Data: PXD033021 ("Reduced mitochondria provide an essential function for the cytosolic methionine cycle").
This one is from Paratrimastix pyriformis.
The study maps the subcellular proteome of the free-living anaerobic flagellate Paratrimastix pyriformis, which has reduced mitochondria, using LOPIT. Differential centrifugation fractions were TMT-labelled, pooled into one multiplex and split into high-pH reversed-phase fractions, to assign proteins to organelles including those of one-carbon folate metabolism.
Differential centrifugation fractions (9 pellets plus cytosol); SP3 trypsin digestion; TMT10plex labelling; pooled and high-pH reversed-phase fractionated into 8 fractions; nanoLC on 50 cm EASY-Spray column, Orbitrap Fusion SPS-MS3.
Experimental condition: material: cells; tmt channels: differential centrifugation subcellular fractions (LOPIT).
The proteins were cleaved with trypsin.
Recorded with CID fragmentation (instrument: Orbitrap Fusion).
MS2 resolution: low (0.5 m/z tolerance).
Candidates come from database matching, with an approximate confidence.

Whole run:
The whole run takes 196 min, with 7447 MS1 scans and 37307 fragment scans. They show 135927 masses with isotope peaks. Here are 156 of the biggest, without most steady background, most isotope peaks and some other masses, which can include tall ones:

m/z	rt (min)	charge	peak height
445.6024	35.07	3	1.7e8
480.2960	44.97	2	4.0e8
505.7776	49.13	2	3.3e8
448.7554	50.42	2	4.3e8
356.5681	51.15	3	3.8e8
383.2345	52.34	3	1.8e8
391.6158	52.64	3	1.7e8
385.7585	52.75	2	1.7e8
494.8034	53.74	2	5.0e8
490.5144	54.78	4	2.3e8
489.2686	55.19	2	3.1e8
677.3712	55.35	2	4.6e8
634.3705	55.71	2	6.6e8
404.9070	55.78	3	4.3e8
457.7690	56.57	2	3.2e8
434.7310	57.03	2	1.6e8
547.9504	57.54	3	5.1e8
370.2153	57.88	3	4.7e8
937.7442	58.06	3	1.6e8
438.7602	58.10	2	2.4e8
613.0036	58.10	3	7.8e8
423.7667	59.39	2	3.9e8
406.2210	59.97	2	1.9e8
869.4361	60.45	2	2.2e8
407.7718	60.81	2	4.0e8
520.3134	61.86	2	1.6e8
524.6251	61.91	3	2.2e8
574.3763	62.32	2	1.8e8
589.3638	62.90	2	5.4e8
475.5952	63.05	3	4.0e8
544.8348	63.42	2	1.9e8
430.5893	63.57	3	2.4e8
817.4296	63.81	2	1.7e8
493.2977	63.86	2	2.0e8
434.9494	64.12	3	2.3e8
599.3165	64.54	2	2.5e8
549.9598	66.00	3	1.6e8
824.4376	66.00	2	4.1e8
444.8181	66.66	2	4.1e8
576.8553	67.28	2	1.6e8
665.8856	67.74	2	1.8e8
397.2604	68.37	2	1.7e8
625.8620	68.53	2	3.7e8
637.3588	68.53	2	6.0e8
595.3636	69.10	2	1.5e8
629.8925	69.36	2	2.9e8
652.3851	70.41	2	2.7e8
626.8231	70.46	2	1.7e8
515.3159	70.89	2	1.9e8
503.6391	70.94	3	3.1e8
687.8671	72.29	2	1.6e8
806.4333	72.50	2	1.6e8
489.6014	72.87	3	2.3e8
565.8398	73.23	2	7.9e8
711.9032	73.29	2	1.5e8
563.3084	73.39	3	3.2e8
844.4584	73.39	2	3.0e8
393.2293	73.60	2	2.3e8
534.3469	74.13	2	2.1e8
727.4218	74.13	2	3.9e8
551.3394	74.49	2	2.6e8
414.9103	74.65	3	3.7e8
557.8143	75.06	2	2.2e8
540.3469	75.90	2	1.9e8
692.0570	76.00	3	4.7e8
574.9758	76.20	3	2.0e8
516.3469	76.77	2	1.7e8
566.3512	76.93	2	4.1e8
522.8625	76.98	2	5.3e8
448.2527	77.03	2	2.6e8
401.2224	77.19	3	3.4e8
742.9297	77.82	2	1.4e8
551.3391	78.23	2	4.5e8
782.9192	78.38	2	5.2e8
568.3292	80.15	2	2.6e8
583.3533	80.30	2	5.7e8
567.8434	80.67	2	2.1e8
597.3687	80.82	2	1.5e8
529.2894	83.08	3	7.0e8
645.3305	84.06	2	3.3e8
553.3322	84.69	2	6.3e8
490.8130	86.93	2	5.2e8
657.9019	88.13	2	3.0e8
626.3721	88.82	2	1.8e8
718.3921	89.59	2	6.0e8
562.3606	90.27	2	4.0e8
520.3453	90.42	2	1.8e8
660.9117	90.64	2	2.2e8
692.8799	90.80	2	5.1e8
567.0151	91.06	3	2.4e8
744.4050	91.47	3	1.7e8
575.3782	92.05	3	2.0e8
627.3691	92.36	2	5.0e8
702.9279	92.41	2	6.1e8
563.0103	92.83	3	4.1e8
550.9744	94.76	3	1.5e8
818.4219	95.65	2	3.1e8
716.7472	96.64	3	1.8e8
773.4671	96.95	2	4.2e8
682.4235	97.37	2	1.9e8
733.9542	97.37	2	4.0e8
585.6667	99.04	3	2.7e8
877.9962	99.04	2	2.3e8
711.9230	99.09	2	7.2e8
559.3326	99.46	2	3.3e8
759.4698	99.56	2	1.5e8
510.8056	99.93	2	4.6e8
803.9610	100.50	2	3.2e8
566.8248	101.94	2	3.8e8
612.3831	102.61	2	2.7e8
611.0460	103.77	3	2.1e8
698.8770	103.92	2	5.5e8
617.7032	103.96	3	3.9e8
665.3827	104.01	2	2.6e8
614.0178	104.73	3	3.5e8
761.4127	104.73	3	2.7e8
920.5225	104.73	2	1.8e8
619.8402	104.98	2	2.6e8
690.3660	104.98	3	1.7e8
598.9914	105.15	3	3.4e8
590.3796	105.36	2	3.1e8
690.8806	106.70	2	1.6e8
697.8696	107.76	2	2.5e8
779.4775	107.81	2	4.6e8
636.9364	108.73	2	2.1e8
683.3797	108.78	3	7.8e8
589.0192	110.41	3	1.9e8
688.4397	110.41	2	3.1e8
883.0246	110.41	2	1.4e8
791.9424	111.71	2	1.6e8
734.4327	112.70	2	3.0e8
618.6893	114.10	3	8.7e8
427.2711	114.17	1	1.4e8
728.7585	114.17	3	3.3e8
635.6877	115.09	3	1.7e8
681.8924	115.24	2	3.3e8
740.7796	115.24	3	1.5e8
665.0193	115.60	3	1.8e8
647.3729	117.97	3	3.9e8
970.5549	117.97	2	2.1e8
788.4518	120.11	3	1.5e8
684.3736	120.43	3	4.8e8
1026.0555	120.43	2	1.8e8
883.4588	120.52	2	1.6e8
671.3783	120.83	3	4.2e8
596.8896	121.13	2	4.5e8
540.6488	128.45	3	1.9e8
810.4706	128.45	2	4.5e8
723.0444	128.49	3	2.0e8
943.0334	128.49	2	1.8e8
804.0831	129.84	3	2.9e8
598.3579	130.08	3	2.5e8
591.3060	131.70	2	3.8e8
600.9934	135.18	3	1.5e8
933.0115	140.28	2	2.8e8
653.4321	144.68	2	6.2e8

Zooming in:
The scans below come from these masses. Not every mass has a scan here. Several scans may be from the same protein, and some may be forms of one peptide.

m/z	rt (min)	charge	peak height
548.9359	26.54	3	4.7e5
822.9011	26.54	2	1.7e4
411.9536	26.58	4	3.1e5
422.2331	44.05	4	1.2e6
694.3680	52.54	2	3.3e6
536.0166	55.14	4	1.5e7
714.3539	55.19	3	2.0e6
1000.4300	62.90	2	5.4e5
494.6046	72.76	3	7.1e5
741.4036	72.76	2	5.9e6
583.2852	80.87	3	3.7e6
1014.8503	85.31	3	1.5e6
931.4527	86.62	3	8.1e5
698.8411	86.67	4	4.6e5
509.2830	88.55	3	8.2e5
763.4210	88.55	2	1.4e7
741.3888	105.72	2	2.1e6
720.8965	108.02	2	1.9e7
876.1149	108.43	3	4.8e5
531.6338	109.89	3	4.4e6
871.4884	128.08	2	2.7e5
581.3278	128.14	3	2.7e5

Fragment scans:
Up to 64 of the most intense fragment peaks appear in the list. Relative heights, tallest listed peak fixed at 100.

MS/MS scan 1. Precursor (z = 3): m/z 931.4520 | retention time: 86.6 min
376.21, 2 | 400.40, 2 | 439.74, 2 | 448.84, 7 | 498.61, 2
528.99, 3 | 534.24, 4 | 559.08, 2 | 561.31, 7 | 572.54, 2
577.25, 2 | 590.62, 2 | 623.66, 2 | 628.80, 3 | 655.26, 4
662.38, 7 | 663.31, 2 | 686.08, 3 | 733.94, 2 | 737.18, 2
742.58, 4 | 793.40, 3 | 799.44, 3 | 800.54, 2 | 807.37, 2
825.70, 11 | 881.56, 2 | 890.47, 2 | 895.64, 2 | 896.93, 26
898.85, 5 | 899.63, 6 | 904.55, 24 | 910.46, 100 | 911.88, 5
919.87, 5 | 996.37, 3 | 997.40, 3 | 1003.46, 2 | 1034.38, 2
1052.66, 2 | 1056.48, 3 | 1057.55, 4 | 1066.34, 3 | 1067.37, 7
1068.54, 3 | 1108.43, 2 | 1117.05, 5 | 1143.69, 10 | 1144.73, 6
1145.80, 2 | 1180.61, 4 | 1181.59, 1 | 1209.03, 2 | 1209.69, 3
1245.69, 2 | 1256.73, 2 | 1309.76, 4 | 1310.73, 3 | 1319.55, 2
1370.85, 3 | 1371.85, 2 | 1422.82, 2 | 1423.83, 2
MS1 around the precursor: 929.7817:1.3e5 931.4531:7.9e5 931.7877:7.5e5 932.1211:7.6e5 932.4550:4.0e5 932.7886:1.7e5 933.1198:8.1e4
Candidate sequences: {"[TMT6plex]-M[Oxidation]AEC[Carbamidomethyl]GSDALELNLSC[Carbamidomethyl]PHTGQK[TMT6plex]": "99%"}
Matched peaks:
376.21, 2 <?> | 400.40, 2 <y5(2+)> | 439.74, 2 <?> | 448.84, 7 <y6(2+)> | 498.61, 2 <?>
528.99, 3 <?> | 534.24, 4 <?> | 559.08, 2 <?> | 561.31, 7 <y3> | 572.54, 2 <?>
577.25, 2 <b3> | 590.62, 2 <?> | 623.66, 2 <?> | 628.80, 3 <y9(2+)> | 655.26, 4 <b10(2+)>
662.38, 7 <y4> | 663.31, 2 <y4 iso1> | 686.08, 3 <?> | 733.94, 2 <?> | 737.18, 2 <?>
742.58, 4 <y11(2+)> | 793.40, 3 <?> | 799.44, 3 <y5> | 800.54, 2 <y5 iso1> | 807.37, 2 <?>
825.70, 11 <b13(2+)> | 881.56, 2 <?> | 890.47, 2 <?> | 895.64, 2 <?> | 896.93, 26 <?>
898.85, 5 <?> | 899.63, 6 <?> | 904.55, 24 <?> | 910.46, 100 <?> | 911.88, 5 <?>
919.87, 5 <?> | 996.37, 3 <b7> | 997.40, 3 <?> | 1003.46, 2 <?> | 1034.38, 2 <?>
1052.66, 2 <?> | 1056.48, 3 <y7> | 1057.55, 4 <?> | 1066.34, 3 <?> | 1067.37, 7 <b8>
1068.54, 3 <b8 iso1> | 1108.43, 2 <?> | 1117.05, 5 <?> | 1143.69, 10 <y8> | 1144.73, 6 <y8 iso1>
1145.80, 2 <?> | 1180.61, 4 <b9> | 1181.59, 1 <b9 iso1> | 1209.03, 2 <?> | 1209.69, 3 <?>
1245.69, 2 <?> | 1256.73, 2 <?> | 1309.76, 4 <?> | 1310.73, 3 <?> | 1319.55, 2 <?>
1370.85, 3 <?> | 1371.85, 2 <?> | 1422.82, 2 <?> | 1423.83, 2 <?>

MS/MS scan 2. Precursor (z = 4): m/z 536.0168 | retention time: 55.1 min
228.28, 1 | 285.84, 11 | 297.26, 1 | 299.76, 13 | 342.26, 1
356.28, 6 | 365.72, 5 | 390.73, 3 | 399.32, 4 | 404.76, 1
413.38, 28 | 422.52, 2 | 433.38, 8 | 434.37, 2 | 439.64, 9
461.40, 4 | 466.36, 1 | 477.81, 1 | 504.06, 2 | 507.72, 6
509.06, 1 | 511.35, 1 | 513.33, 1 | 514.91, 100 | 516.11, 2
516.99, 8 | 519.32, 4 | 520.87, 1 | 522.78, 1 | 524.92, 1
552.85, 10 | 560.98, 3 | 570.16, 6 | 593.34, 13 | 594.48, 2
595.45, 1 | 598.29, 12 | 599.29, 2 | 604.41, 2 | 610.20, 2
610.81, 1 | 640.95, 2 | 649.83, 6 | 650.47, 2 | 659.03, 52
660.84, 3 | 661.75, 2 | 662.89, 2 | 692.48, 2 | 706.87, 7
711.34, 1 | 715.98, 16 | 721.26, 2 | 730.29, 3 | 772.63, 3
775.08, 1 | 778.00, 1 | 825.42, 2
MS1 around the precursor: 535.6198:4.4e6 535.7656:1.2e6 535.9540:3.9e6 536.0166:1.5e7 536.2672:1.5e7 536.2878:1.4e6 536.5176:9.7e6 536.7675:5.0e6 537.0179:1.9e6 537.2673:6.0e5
Candidate sequences: {"[TMT6plex]-C[Carbamidomethyl]AHLNPDTC[Carbamidomethyl]LHC[Carbamidomethyl]GK[TMT6plex]": "99%"}
Matched peaks:
228.28, 1 <?> | 285.84, 11 <?> | 297.26, 1 <?> | 299.76, 13 <b3(2+)> | 342.26, 1 <?>
356.28, 6 <b4(2+)> | 365.72, 5 <y4(2+)> | 390.73, 3 <?> | 399.32, 4 <?> | 404.76, 1 <?>
413.38, 28 <b5(2+)> | 422.52, 2 <?> | 433.38, 8 <y2> | 434.37, 2 <y2 iso1> | 439.64, 9 <y9(3+)>
461.40, 4 <b2> | 466.36, 1 <?> | 477.81, 1 <?> | 504.06, 2 <?> | 507.72, 6 <?>
509.06, 1 <?> | 511.35, 1 <?> | 513.33, 1 <?> | 514.91, 100 <?> | 516.11, 2 <?>
516.99, 8 <?> | 519.32, 4 <b7(2+)> | 520.87, 1 <?> | 522.78, 1 <?> | 524.92, 1 <?>
552.85, 10 <y7(2+)> | 560.98, 3 <?> | 570.16, 6 <?> | 593.34, 13 <y3> | 594.48, 2 <y3 iso1>
595.45, 1 <?> | 598.29, 12 <b3> | 599.29, 2 <b3 iso1> | 604.41, 2 <?> | 610.20, 2 <?>
610.81, 1 <?> | 640.95, 2 <b9-18(2+)> | 649.83, 6 <?> | 650.47, 2 <?> | 659.03, 52 <y9(2+)>
660.84, 3 <?> | 661.75, 2 <?> | 662.89, 2 <?> | 692.48, 2 <?> | 706.87, 7 <?>
711.34, 1 <?> | 715.98, 16 <y10(2+)> | 721.26, 2 <?> | 730.29, 3 <y4> | 772.63, 3 <y11(2+)>
775.08, 1 <?> | 778.00, 1 <?> | 825.42, 2 <?>

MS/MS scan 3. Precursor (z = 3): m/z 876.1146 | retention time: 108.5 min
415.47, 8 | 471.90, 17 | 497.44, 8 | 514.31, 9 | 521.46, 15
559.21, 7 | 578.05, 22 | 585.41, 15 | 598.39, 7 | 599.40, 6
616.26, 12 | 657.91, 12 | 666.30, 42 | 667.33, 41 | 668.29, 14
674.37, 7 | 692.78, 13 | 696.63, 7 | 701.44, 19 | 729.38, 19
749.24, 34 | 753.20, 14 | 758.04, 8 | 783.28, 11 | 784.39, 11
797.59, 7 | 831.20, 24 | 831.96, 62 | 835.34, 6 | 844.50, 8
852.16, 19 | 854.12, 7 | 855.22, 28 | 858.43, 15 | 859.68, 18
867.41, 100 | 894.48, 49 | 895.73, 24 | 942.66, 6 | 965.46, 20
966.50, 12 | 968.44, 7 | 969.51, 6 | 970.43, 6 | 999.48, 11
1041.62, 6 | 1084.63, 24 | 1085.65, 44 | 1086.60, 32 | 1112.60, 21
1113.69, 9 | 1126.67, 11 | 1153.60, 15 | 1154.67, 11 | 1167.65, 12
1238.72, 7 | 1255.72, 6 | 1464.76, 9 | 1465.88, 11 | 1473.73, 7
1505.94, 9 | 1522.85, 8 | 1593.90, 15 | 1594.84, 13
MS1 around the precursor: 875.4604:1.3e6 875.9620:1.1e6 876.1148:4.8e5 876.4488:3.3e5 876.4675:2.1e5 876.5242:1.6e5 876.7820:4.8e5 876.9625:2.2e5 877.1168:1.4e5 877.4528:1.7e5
Candidate sequences: {"[TMT6plex]-DYPSHIVIC[Carbamidomethyl]SIM[Oxidation]APYEEK[TMT6plex]": "99%"}
Matched peaks:
415.47, 8 <b5(2+)> | 471.90, 17 <b6(2+)> | 497.44, 8 <?> | 514.31, 9 <?> | 521.46, 15 <b7(2+)>
559.21, 7 <?> | 578.05, 22 <b8(2+)> | 585.41, 15 <?> | 598.39, 7 <?> | 599.40, 6 <?>
616.26, 12 <y3-18> | 657.91, 12 <b9(2+)> | 666.30, 42 <?> | 667.33, 41 <?> | 668.29, 14 <?>
674.37, 7 <b4-18> | 692.78, 13 <?> | 696.63, 7 <?> | 701.44, 19 <b10(2+)> | 729.38, 19 <?>
749.24, 34 <b11-18(2+)> | 753.20, 14 <?> | 758.04, 8 <b11(2+)> | 783.28, 11 <?> | 784.39, 11 <?>
797.59, 7 <y4> | 831.20, 24 <?> | 831.96, 62 <?> | 835.34, 6 <?> | 844.50, 8 <?>
852.16, 19 <?> | 854.12, 7 <?> | 855.22, 28 <?> | 858.43, 15 <?> | 859.68, 18 <?>
867.41, 100 <b13(2+)> | 894.48, 49 <y5> | 895.73, 24 <?> | 942.66, 6 <b6> | 965.46, 20 <y6>
966.50, 12 <y6 iso1> | 968.44, 7 <y14(2+)> | 969.51, 6 <?> | 970.43, 6 <?> | 999.48, 11 <?>
1041.62, 6 <b7> | 1084.63, 24 <?> | 1085.65, 44 <?> | 1086.60, 32 <?> | 1112.60, 21 <y7>
1113.69, 9 <y7 iso1> | 1126.67, 11 <?> | 1153.60, 15 <?> | 1154.67, 11 <?> | 1167.65, 12 <?>
1238.72, 7 <?> | 1255.72, 6 <?> | 1464.76, 9 <?> | 1465.88, 11 <?> | 1473.73, 7 <?>
1505.94, 9 <?> | 1522.85, 8 <?> | 1593.90, 15 <?> | 1594.84, 13 <?>

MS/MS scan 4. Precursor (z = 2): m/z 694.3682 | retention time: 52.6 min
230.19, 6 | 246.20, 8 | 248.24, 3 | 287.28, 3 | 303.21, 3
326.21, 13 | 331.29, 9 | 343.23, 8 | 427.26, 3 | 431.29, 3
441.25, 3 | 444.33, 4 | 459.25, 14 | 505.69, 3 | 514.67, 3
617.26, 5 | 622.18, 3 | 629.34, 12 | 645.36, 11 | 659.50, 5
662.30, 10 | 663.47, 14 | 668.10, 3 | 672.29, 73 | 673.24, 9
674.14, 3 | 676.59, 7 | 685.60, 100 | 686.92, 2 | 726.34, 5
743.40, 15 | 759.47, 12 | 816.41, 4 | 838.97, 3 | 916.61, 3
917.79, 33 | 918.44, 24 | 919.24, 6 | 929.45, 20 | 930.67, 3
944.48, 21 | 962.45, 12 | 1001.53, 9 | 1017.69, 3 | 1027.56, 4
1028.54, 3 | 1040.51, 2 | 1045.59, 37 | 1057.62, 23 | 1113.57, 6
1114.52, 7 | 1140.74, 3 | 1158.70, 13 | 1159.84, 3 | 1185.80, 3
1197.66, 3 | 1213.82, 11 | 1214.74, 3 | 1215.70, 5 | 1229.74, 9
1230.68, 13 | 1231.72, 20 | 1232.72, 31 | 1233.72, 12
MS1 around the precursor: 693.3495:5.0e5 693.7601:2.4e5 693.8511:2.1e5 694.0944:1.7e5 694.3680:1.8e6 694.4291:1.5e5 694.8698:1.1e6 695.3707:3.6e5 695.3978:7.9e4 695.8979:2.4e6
Candidate sequences: {"[TMT6plex]-TQWNGQTPAR": "99%"}
Matched peaks:
230.19, 6 <?> | 246.20, 8 <y2> | 248.24, 3 <?> | 287.28, 3 <?> | 303.21, 3 <a1>
326.21, 13 <y3-17> | 331.29, 9 <b1> | 343.23, 8 <y3> | 427.26, 3 <y4-17> | 431.29, 3 <a2>
441.25, 3 <b2-18> | 444.33, 4 <y4> | 459.25, 14 <b2> | 505.69, 3 <?> | 514.67, 3 <?>
617.26, 5 <?> | 622.18, 3 <?> | 629.34, 12 <y6> | 645.36, 11 <b3> | 659.50, 5 <?>
662.30, 10 <?> | 663.47, 14 <?> | 668.10, 3 <?> | 672.29, 73 <?> | 673.24, 9 <?>
674.14, 3 <?> | 676.59, 7 <?> | 685.60, 100 <prec-18(2+)> | 686.92, 2 <?> | 726.34, 5 <y7-17>
743.40, 15 <y7> | 759.47, 12 <b4> | 816.41, 4 <b5> | 838.97, 3 <?> | 916.61, 3 <?>
917.79, 33 <?> | 918.44, 24 <?> | 919.24, 6 <?> | 929.45, 20 <y8> | 930.67, 3 <?>
944.48, 21 <b6> | 962.45, 12 <?> | 1001.53, 9 <?> | 1017.69, 3 <?> | 1027.56, 4 <b7-18>
1028.54, 3 <?> | 1040.51, 2 <y9-17> | 1045.59, 37 <b7> | 1057.62, 23 <y9> | 1113.57, 6 <?>
1114.52, 7 <?> | 1140.74, 3 <?> | 1158.70, 13 <?> | 1159.84, 3 <?> | 1185.80, 3 <?>
1197.66, 3 <?> | 1213.82, 11 <?> | 1214.74, 3 <?> | 1215.70, 5 <?> | 1229.74, 9 <?>
1230.68, 13 <?> | 1231.72, 20 <?> | 1232.72, 31 <?> | 1233.72, 12 <?>

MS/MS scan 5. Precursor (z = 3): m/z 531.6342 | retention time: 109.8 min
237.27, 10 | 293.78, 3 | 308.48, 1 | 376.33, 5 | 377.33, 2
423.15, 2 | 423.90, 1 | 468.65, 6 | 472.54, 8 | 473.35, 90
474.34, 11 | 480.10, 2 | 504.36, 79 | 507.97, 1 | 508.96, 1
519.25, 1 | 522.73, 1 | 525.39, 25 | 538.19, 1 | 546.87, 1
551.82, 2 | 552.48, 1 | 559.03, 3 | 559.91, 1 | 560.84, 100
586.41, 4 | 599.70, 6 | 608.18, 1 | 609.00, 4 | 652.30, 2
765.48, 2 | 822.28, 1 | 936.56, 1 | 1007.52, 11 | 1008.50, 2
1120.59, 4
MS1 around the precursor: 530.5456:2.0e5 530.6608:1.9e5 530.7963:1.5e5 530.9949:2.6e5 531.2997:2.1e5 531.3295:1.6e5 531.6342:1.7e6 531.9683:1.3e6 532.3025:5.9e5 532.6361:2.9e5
Candidate sequences: {"[TMT6plex]-C[Carbamidomethyl]DFLGNALPK[TMT6plex]": "99%"}
Matched peaks:
237.27, 10 <y2(2+)> | 293.78, 3 <y3(2+)> | 308.48, 1 <?> | 376.33, 5 <y1> | 377.33, 2 <y1 iso1>
423.15, 2 <?> | 423.90, 1 <?> | 468.65, 6 <b6(2+)> | 472.54, 8 <?> | 473.35, 90 <y2>
474.34, 11 <y2 iso1> | 480.10, 2 <?> | 504.36, 79 <b7(2+)> | 507.97, 1 <?> | 508.96, 1 <?>
519.25, 1 <?> | 522.73, 1 <?> | 525.39, 25 <prec-18(3+)> | 538.19, 1 <?> | 546.87, 1 <?>
551.82, 2 <?> | 552.48, 1 <?> | 559.03, 3 <?> | 559.91, 1 <?> | 560.84, 100 <b8(2+)>
586.41, 4 <y3> | 599.70, 6 <?> | 608.18, 1 <?> | 609.00, 4 <?> | 652.30, 2 <b3>
765.48, 2 <b4> | 822.28, 1 <?> | 936.56, 1 <?> | 1007.52, 11 <b7> | 1008.50, 2 <b7 iso1>
1120.59, 4 <b8>

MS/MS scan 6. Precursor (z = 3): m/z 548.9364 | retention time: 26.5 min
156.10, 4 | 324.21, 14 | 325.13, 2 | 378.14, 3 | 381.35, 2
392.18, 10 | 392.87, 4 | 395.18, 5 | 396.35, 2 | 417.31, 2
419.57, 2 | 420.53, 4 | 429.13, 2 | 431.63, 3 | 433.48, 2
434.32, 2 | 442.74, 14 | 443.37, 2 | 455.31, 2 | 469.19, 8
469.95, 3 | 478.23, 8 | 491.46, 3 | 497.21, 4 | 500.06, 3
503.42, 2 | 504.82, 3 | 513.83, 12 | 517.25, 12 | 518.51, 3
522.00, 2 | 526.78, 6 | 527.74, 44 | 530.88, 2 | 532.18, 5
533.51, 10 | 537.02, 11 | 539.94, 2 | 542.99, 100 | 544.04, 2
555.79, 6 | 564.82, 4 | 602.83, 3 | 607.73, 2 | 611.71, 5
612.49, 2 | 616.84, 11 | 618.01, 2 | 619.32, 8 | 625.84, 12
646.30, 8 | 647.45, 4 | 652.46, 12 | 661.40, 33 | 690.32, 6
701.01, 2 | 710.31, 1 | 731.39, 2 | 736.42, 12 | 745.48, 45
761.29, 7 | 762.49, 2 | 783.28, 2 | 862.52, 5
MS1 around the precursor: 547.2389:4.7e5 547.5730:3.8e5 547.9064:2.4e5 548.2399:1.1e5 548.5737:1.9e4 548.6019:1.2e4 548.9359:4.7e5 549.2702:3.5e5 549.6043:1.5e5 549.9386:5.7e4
Candidate sequences: {"[TMT6plex]-TGEEHTAASHAPAH": "99%"}
Matched peaks:
156.10, 4 <y1> | 324.21, 14 <y3> | 325.13, 2 <?> | 378.14, 3 <?> | 381.35, 2 <?>
392.18, 10 <b5(2+)> | 392.87, 4 <?> | 395.18, 5 <y4> | 396.35, 2 <y4 iso1> | 417.31, 2 <?>
419.57, 2 <?> | 420.53, 4 <?> | 429.13, 2 <?> | 431.63, 3 <y9(2+)> | 433.48, 2 <?>
434.32, 2 <?> | 442.74, 14 <b6(2+)> | 443.37, 2 <?> | 455.31, 2 <?> | 469.19, 8 <?>
469.95, 3 <?> | 478.23, 8 <b7(2+)> | 491.46, 3 <?> | 497.21, 4 <?> | 500.06, 3 <?>
503.42, 2 <?> | 504.82, 3 <?> | 513.83, 12 <b8(2+)> | 517.25, 12 <b3> | 518.51, 3 <?>
522.00, 2 <?> | 526.78, 6 <?> | 527.74, 44 <?> | 530.88, 2 <?> | 532.18, 5 <y5>
533.51, 10 <?> | 537.02, 11 <?> | 539.94, 2 <?> | 542.99, 100 <prec-18(3+)> | 544.04, 2 <?>
555.79, 6 <?> | 564.82, 4 <y11(2+)> | 602.83, 3 <?> | 607.73, 2 <?> | 611.71, 5 <?>
612.49, 2 <?> | 616.84, 11 <b10-18(2+)> | 618.01, 2 <?> | 619.32, 8 <y6> | 625.84, 12 <b10(2+)>
646.30, 8 <b4> | 647.45, 4 <b4 iso1> | 652.46, 12 <b11-18(2+)> | 661.40, 33 <b11(2+)> | 690.32, 6 <y7>
701.01, 2 <?> | 710.31, 1 <?> | 731.39, 2 <?> | 736.42, 12 <b13-18(2+)> | 745.48, 45 <b13(2+)>
761.29, 7 <y8> | 762.49, 2 <?> | 783.28, 2 <b5> | 862.52, 5 <y9>

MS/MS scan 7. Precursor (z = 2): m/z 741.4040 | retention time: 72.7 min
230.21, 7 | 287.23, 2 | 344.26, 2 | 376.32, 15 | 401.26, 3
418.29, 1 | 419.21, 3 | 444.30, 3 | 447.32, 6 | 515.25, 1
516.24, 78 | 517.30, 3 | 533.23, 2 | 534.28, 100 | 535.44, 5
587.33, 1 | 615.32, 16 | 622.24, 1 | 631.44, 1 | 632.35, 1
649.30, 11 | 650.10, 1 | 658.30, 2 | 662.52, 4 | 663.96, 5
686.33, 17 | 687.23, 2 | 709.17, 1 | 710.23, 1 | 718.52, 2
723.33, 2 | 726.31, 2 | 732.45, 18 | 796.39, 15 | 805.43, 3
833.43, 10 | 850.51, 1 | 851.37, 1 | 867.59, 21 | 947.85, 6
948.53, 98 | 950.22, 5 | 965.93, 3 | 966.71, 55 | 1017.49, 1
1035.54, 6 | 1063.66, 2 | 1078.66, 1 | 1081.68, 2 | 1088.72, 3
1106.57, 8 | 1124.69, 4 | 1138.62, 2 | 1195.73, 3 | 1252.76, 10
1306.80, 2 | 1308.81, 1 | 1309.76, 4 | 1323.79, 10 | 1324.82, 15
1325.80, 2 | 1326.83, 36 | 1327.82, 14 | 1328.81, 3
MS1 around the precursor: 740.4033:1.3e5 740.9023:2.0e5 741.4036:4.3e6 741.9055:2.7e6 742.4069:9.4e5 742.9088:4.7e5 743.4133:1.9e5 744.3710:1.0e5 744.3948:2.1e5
Candidate sequences: {"[TMT6plex]-GGGDVAFDSAK[TMT6plex]": "99%"}
Matched peaks:
230.21, 7 <?> | 287.23, 2 <b1> | 344.26, 2 <b2> | 376.32, 15 <y1> | 401.26, 3 <b3>
418.29, 1 <?> | 419.21, 3 <?> | 444.30, 3 <?> | 447.32, 6 <y2> | 515.25, 1 <?>
516.24, 78 <b4> | 517.30, 3 <?> | 533.23, 2 <?> | 534.28, 100 <y3> | 535.44, 5 <y3 iso1>
587.33, 1 <?> | 615.32, 16 <b5> | 622.24, 1 <?> | 631.44, 1 <?> | 632.35, 1 <?>
649.30, 11 <y4> | 650.10, 1 <y4 iso1> | 658.30, 2 <?> | 662.52, 4 <?> | 663.96, 5 <?>
686.33, 17 <b6> | 687.23, 2 <b6 iso1> | 709.17, 1 <?> | 710.23, 1 <?> | 718.52, 2 <?>
723.33, 2 <?> | 726.31, 2 <?> | 732.45, 18 <prec-18(2+)> | 796.39, 15 <y5> | 805.43, 3 <a7>
833.43, 10 <b7> | 850.51, 1 <?> | 851.37, 1 <?> | 867.59, 21 <y6> | 947.85, 6 <?>
948.53, 98 <b8> | 950.22, 5 <?> | 965.93, 3 <?> | 966.71, 55 <y7> | 1017.49, 1 <b9-18>
1035.54, 6 <b9> | 1063.66, 2 <y8-18> | 1078.66, 1 <?> | 1081.68, 2 <y8> | 1088.72, 3 <?>
1106.57, 8 <b10> | 1124.69, 4 <?> | 1138.62, 2 <?> | 1195.73, 3 <y10> | 1252.76, 10 <?>
1306.80, 2 <?> | 1308.81, 1 <?> | 1309.76, 4 <?> | 1323.79, 10 <?> | 1324.82, 15 <?>
1325.80, 2 <?> | 1326.83, 36 <?> | 1327.82, 14 <?> | 1328.81, 3 <?>

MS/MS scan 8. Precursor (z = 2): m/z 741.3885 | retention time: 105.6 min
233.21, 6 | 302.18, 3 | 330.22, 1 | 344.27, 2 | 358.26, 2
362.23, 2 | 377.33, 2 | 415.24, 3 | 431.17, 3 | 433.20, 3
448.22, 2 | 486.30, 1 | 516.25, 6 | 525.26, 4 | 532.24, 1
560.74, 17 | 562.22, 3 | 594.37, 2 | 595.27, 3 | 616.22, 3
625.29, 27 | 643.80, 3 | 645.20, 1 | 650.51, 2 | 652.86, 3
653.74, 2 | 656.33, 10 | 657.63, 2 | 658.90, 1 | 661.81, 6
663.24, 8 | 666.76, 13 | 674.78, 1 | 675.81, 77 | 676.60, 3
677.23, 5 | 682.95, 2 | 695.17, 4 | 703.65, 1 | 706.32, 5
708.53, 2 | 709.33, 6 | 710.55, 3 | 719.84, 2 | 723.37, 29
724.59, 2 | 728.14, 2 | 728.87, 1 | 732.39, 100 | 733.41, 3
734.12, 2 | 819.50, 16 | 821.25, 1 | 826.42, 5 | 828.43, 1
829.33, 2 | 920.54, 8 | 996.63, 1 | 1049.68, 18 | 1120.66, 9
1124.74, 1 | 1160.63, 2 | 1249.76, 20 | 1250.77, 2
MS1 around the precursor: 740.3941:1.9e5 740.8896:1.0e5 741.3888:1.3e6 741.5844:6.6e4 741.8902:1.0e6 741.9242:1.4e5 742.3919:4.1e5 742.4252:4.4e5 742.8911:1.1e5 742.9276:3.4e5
Candidate sequences: {"[TMT6plex]-QQGLYTEAETL": "99%"}
Matched peaks:
233.21, 6 <y2> | 302.18, 3 <?> | 330.22, 1 <?> | 344.27, 2 <?> | 358.26, 2 <?>
362.23, 2 <y3> | 377.33, 2 <?> | 415.24, 3 <y4-18> | 431.17, 3 <?> | 433.20, 3 <y4>
448.22, 2 <?> | 486.30, 1 <?> | 516.25, 6 <?> | 525.26, 4 <b3-18> | 532.24, 1 <?>
560.74, 17 <?> | 562.22, 3 <y5> | 594.37, 2 <?> | 595.27, 3 <?> | 616.22, 3 <?>
625.29, 27 <?> | 643.80, 3 <?> | 645.20, 1 <?> | 650.51, 2 <?> | 652.86, 3 <?>
653.74, 2 <?> | 656.33, 10 <b4> | 657.63, 2 <?> | 658.90, 1 <?> | 661.81, 6 <?>
663.24, 8 <y6> | 666.76, 13 <?> | 674.78, 1 <?> | 675.81, 77 <?> | 676.60, 3 <?>
677.23, 5 <?> | 682.95, 2 <?> | 695.17, 4 <?> | 703.65, 1 <?> | 706.32, 5 <?>
708.53, 2 <?> | 709.33, 6 <?> | 710.55, 3 <?> | 719.84, 2 <?> | 723.37, 29 <?>
724.59, 2 <?> | 728.14, 2 <?> | 728.87, 1 <?> | 732.39, 100 <prec-18(2+)> | 733.41, 3 <?>
734.12, 2 <?> | 819.50, 16 <b5> | 821.25, 1 <?> | 826.42, 5 <y7> | 828.43, 1 <?>
829.33, 2 <?> | 920.54, 8 <b6> | 996.63, 1 <?> | 1049.68, 18 <b7> | 1120.66, 9 <b8>
1124.74, 1 <?> | 1160.63, 2 <?> | 1249.76, 20 <b9> | 1250.77, 2 <b9 iso1>

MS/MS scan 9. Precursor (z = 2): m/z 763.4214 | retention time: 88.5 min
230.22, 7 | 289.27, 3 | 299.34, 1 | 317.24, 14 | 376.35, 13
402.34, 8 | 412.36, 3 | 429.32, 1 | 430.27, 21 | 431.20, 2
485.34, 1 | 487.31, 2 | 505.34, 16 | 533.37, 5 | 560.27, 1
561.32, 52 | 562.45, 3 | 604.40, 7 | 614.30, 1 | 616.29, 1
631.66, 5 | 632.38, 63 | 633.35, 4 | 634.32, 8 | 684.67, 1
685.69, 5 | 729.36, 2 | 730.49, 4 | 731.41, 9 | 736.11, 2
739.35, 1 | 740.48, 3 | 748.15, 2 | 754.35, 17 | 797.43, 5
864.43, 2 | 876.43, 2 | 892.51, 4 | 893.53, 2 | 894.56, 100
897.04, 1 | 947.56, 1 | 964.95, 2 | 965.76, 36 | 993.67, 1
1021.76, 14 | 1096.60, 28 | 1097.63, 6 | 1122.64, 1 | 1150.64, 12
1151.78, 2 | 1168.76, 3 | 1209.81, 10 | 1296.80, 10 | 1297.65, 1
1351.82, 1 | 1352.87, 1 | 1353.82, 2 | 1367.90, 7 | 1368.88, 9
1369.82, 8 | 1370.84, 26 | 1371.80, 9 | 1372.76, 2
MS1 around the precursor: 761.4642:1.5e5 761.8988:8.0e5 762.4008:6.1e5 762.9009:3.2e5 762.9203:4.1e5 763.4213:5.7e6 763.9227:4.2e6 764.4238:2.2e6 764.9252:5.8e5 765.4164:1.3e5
Compared with scan 3, the neutral mass is about 1100.49 Da lighter. The peaks in common include scan 3's y4, y5 and y6.
Candidate sequences: {"[TMT6plex]-SIMAPYEEK[TMT6plex]": "99%"}
Matched peaks:
230.22, 7 <?> | 289.27, 3 <a1> | 299.34, 1 <?> | 317.24, 14 <b1> | 376.35, 13 <y1>
402.34, 8 <a2> | 412.36, 3 <b2-18> | 429.32, 1 <?> | 430.27, 21 <b2> | 431.20, 2 <b2 iso1>
485.34, 1 <?> | 487.31, 2 <y2-18> | 505.34, 16 <y2> | 533.37, 5 <a3> | 560.27, 1 <?>
561.32, 52 <b3> | 562.45, 3 <b3 iso1> | 604.40, 7 <a4> | 614.30, 1 <?> | 616.29, 1 <?>
631.66, 5 <?> | 632.38, 63 <b4> | 633.35, 4 <b4 iso1> | 634.32, 8 <y3> | 684.67, 1 <?>
685.69, 5 <?> | 729.36, 2 <?> | 730.49, 4 <?> | 731.41, 9 <?> | 736.11, 2 <?>
739.35, 1 <?> | 740.48, 3 <?> | 748.15, 2 <?> | 754.35, 17 <prec-18(2+)> | 797.43, 5 <y4>
864.43, 2 <?> | 876.43, 2 <?> | 892.51, 4 <b6> | 893.53, 2 <b6 iso1> | 894.56, 100 <y5>
897.04, 1 <?> | 947.56, 1 <?> | 964.95, 2 <?> | 965.76, 36 <y6> | 993.67, 1 <?>
1021.76, 14 <b7> | 1096.60, 28 <y7> | 1097.63, 6 <y7 iso1> | 1122.64, 1 <?> | 1150.64, 12 <b8>
1151.78, 2 <b8 iso1> | 1168.76, 3 <?> | 1209.81, 10 <y8> | 1296.80, 10 <?> | 1297.65, 1 <?>
1351.82, 1 <?> | 1352.87, 1 <?> | 1353.82, 2 <?> | 1367.90, 7 <?> | 1368.88, 9 <?>
1369.82, 8 <?> | 1370.84, 26 <?> | 1371.80, 9 <?> | 1372.76, 2 <?>

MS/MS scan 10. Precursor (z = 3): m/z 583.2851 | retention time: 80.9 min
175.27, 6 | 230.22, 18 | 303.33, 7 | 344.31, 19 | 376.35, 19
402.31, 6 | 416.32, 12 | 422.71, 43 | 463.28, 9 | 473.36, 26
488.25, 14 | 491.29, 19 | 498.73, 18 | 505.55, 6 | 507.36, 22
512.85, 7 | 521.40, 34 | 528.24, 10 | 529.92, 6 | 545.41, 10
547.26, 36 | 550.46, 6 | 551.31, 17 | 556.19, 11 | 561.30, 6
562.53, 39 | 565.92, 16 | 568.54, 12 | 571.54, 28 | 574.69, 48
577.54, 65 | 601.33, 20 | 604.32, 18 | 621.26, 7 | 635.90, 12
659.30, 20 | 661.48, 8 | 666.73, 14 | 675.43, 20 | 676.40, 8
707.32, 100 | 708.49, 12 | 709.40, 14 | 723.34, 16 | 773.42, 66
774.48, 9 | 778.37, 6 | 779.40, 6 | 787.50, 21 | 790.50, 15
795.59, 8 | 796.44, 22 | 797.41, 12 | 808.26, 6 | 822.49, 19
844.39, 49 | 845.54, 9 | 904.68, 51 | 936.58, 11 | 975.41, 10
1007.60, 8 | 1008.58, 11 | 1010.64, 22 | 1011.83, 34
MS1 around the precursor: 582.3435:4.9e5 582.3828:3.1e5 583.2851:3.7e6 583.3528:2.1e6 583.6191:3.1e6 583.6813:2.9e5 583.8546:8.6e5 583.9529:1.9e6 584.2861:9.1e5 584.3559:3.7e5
Candidate sequences: {"[TMT6plex]-TAAWNMHC[Carbamidomethyl]MLQR": "99%"}
Matched peaks:
175.27, 6 <y1> | 230.22, 18 <?> | 303.33, 7 <?> | 344.31, 19 <?> | 376.35, 19 <?>
402.31, 6 <b2> | 416.32, 12 <y3> | 422.71, 43 <y6(2+)> | 463.28, 9 <?> | 473.36, 26 <b3 or y11(3+)>
488.25, 14 <y7(2+)> | 491.29, 19 <?> | 498.73, 18 <?> | 505.55, 6 <?> | 507.36, 22 <?>
512.85, 7 <?> | 521.40, 34 <b7(2+)> | 528.24, 10 <?> | 529.92, 6 <?> | 545.41, 10 <y8(2+)>
547.26, 36 <y4> | 550.46, 6 <?> | 551.31, 17 <?> | 556.19, 11 <?> | 561.30, 6 <?>
562.53, 39 <?> | 565.92, 16 <?> | 568.54, 12 <?> | 571.54, 28 <?> | 574.69, 48 <?>
577.54, 65 <prec-18(3+)> | 601.33, 20 <b8(2+)> | 604.32, 18 <?> | 621.26, 7 <?> | 635.90, 12 <?>
659.30, 20 <b4> | 661.48, 8 <?> | 666.73, 14 <b9(2+)> | 675.43, 20 <?> | 676.40, 8 <?>
707.32, 100 <y5> | 708.49, 12 <y5 iso1> | 709.40, 14 <y11(2+)> | 723.34, 16 <b10(2+)> | 773.42, 66 <b5>
774.48, 9 <b5 iso1> | 778.37, 6 <b11-18(2+)> | 779.40, 6 <?> | 787.50, 21 <b11(2+)> | 790.50, 15 <?>
795.59, 8 <?> | 796.44, 22 <?> | 797.41, 12 <?> | 808.26, 6 <?> | 822.49, 19 <?>
844.39, 49 <y6> | 845.54, 9 <y6 iso1> | 904.68, 51 <?> | 936.58, 11 <?> | 975.41, 10 <y7>
1007.60, 8 <?> | 1008.58, 11 <?> | 1010.64, 22 <?> | 1011.83, 34 <?>

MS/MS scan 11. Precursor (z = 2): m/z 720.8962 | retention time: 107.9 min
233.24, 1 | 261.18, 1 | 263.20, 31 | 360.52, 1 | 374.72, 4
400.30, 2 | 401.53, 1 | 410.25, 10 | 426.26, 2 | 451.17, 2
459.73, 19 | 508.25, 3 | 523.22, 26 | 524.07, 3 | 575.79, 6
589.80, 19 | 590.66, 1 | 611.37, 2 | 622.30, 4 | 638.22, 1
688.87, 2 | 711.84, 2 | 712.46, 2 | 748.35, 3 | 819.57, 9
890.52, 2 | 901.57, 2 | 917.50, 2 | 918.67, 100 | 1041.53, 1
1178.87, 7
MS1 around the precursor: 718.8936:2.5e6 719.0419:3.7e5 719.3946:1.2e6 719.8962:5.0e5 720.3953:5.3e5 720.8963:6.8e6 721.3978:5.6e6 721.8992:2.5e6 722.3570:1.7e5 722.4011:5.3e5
Candidate sequences: {"[TMT6plex]-GIPNHAVPYPF": "99%"}
Matched peaks:
233.24, 1 <?> | 261.18, 1 <?> | 263.20, 31 <y2> | 360.52, 1 <?> | 374.72, 4 <b5(2+)>
400.30, 2 <b2> | 401.53, 1 <?> | 410.25, 10 <b6(2+)> | 426.26, 2 <y3> | 451.17, 2 <?>
459.73, 19 <b7(2+)> | 508.25, 3 <b8(2+)> | 523.22, 26 <y4> | 524.07, 3 <y4 iso1> | 575.79, 6 <?>
589.80, 19 <b9(2+)> | 590.66, 1 <?> | 611.37, 2 <b4> | 622.30, 4 <y5> | 638.22, 1 <?>
688.87, 2 <?> | 711.84, 2 <prec-18(2+)> | 712.46, 2 <?> | 748.35, 3 <b5> | 819.57, 9 <b6>
890.52, 2 <a7> | 901.57, 2 <b7-17> | 917.50, 2 <?> | 918.67, 100 <b7> | 1041.53, 1 <?>
1178.87, 7 <b9>

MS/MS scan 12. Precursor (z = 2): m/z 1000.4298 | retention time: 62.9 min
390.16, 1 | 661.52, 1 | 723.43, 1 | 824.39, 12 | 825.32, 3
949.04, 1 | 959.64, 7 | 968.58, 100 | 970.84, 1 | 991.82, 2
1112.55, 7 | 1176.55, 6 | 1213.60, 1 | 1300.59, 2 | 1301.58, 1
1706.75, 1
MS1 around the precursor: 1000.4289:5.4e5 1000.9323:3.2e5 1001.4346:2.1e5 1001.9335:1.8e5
Candidate sequences: {"[TMT6plex]-C[Carbamidomethyl]YM[Oxidation]SC[Carbamidomethyl]NDTGYQSIR": "90%"}
Matched peaks:
390.16, 1 <b1> | 661.52, 1 <?> | 723.43, 1 <y6> | 824.39, 12 <y7> | 825.32, 3 <y7 iso1>
949.04, 1 <?> | 959.64, 7 <?> | 968.58, 100 <?> | 970.84, 1 <?> | 991.82, 2 <?>
1112.55, 7 <?> | 1176.55, 6 <b7> | 1213.60, 1 <y10> | 1300.59, 2 <y11> | 1301.58, 1 <y11 iso1>
1706.75, 1 <?>

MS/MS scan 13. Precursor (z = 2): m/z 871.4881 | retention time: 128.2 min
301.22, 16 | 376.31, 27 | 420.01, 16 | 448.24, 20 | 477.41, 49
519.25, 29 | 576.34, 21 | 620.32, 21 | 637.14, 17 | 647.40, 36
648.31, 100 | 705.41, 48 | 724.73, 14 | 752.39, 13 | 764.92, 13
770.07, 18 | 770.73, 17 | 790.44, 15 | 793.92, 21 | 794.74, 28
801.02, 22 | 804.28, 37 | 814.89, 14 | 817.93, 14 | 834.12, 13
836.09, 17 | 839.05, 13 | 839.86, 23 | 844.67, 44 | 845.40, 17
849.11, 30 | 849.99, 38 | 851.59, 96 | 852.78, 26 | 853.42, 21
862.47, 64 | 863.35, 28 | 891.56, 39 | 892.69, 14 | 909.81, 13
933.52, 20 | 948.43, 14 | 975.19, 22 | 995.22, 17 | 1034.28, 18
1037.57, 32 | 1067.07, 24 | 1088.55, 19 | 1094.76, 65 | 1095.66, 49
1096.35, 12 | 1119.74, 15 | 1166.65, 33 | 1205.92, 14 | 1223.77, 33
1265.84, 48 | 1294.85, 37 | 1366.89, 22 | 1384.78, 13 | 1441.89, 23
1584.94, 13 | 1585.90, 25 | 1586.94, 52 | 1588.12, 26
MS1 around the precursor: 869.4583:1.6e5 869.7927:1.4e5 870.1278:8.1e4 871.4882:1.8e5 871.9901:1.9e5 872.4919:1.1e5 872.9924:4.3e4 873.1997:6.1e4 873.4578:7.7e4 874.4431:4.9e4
Candidate sequences: {"[TMT6plex]-AFAEGWGFAVTK[TMT6plex]": "99%"}
Matched peaks:
301.22, 16 <b1> | 376.31, 27 <y1> | 420.01, 16 <?> | 448.24, 20 <b2> | 477.41, 49 <y2>
519.25, 29 <b3> | 576.34, 21 <y3> | 620.32, 21 <a4> | 637.14, 17 <?> | 647.40, 36 <y4>
648.31, 100 <b4> | 705.41, 48 <b5> | 724.73, 14 <?> | 752.39, 13 <?> | 764.92, 13 <?>
770.07, 18 <?> | 770.73, 17 <?> | 790.44, 15 <?> | 793.92, 21 <?> | 794.74, 28 <y5>
801.02, 22 <?> | 804.28, 37 <?> | 814.89, 14 <?> | 817.93, 14 <?> | 834.12, 13 <?>
836.09, 17 <?> | 839.05, 13 <?> | 839.86, 23 <?> | 844.67, 44 <?> | 845.40, 17 <?>
849.11, 30 <?> | 849.99, 38 <?> | 851.59, 96 <y6> | 852.78, 26 <y6 iso1> | 853.42, 21 <?>
862.47, 64 <prec-18(2+)> | 863.35, 28 <?> | 891.56, 39 <b6> | 892.69, 14 <b6 iso1> | 909.81, 13 <?>
933.52, 20 <?> | 948.43, 14 <b7> | 975.19, 22 <?> | 995.22, 17 <?> | 1034.28, 18 <?>
1037.57, 32 <y7> | 1067.07, 24 <?> | 1088.55, 19 <?> | 1094.76, 65 <y8> | 1095.66, 49 <?>
1096.35, 12 <?> | 1119.74, 15 <?> | 1166.65, 33 <b9> | 1205.92, 14 <?> | 1223.77, 33 <y9>
1265.84, 48 <b10> | 1294.85, 37 <y10> | 1366.89, 22 <b11> | 1384.78, 13 <?> | 1441.89, 23 <y11>
1584.94, 13 <?> | 1585.90, 25 <?> | 1586.94, 52 <?> | 1588.12, 26 <?>

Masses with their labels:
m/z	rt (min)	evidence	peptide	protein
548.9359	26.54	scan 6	[TMT6plex]-TGEEHTAASHAPAH	dihydropyrimidine dehydrogenase (NADP(+)) (A0ABQ8UI72)
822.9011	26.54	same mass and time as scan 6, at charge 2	[TMT6plex]-TGEEHTAASHAPAH	dihydropyrimidine dehydrogenase (NADP(+)) (A0ABQ8UI72)
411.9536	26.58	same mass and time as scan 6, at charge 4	[TMT6plex]-TGEEHTAASHAPAH	dihydropyrimidine dehydrogenase (NADP(+)) (A0ABQ8UI72)
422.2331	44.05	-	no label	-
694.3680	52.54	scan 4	[TMT6plex]-TQWNGQTPAR	dihydropyrimidine dehydrogenase (NADP(+)) (A0ABQ8UI72)
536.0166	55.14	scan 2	[TMT6plex]-C[Carbamidomethyl]AHLNPDTC[Carbamidomethyl]LHC[Carbamidomethyl]GK[TMT6plex]	dihydropyrimidine dehydrogenase (NADP(+)) (A0ABQ8UI72)
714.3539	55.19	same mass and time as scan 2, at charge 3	[TMT6plex]-C[Carbamidomethyl]AHLNPDTC[Carbamidomethyl]LHC[Carbamidomethyl]GK[TMT6plex]	dihydropyrimidine dehydrogenase (NADP(+)) (A0ABQ8UI72)
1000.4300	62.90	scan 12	[TMT6plex]-C[Carbamidomethyl]YM[Oxidation]SC[Carbamidomethyl]NDTGYQSIR	dihydropyrimidine dehydrogenase (NADP(+)) (A0ABQ8UI72)
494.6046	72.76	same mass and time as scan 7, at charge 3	[TMT6plex]-GGGDVAFDSAK[TMT6plex]	dihydropyrimidine dehydrogenase (NADP(+)) (A0ABQ8UI72)
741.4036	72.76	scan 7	[TMT6plex]-GGGDVAFDSAK[TMT6plex]	dihydropyrimidine dehydrogenase (NADP(+)) (A0ABQ8UI72)
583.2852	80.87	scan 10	[TMT6plex]-TAAWNMHC[Carbamidomethyl]MLQR	dihydropyrimidine dehydrogenase (NADP(+)) (A0ABQ8UI72)
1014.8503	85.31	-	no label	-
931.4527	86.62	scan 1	[TMT6plex]-M[Oxidation]AEC[Carbamidomethyl]GSDALELNLSC[Carbamidomethyl]PHTGQK[TMT6plex]	dihydropyrimidine dehydrogenase (NADP(+)) (A0ABQ8UI72)
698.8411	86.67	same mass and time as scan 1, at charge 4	[TMT6plex]-M[Oxidation]AEC[Carbamidomethyl]GSDALELNLSC[Carbamidomethyl]PHTGQK[TMT6plex]	dihydropyrimidine dehydrogenase (NADP(+)) (A0ABQ8UI72)
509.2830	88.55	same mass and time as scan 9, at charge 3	[TMT6plex]-SIMAPYEEK[TMT6plex]	dihydropyrimidine dehydrogenase (NADP(+)) (A0ABQ8UI72)
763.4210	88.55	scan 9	[TMT6plex]-SIMAPYEEK[TMT6plex]	dihydropyrimidine dehydrogenase (NADP(+)) (A0ABQ8UI72)
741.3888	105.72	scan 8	[TMT6plex]-QQGLYTEAETL	dihydropyrimidine dehydrogenase (NADP(+)) (A0ABQ8UI72)
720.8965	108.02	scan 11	[TMT6plex]-GIPNHAVPYPF	dihydropyrimidine dehydrogenase (NADP(+)) (A0ABQ8UI72)
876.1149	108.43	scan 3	[TMT6plex]-DYPSHIVIC[Carbamidomethyl]SIM[Oxidation]APYEEK[TMT6plex]	dihydropyrimidine dehydrogenase (NADP(+)) (A0ABQ8UI72)
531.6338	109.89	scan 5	[TMT6plex]-C[Carbamidomethyl]DFLGNALPK[TMT6plex]	dihydropyrimidine dehydrogenase (NADP(+)) (A0ABQ8UI72)
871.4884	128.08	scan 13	[TMT6plex]-AFAEGWGFAVTK[TMT6plex]	dihydropyrimidine dehydrogenase (NADP(+)) (A0ABQ8UI72)
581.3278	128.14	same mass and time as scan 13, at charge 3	[TMT6plex]-AFAEGWGFAVTK[TMT6plex]	dihydropyrimidine dehydrogenase (NADP(+)) (A0ABQ8UI72)

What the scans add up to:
- Scans 1, 2, 3, 4, 5, 6, 7, 8, 9, 10, 11, 12 and 13: 13 peptides of dihydropyrimidine dehydrogenase (NADP(+)) (PAPYR_7651, A0ABQ8UI72). These scans cover residues 326-336, 372-381, 403-413, 480-491, 549-560, 616-633, 642-662, 848-857, 899-926, 970-980 and 1004-1017 of its 1017 residues.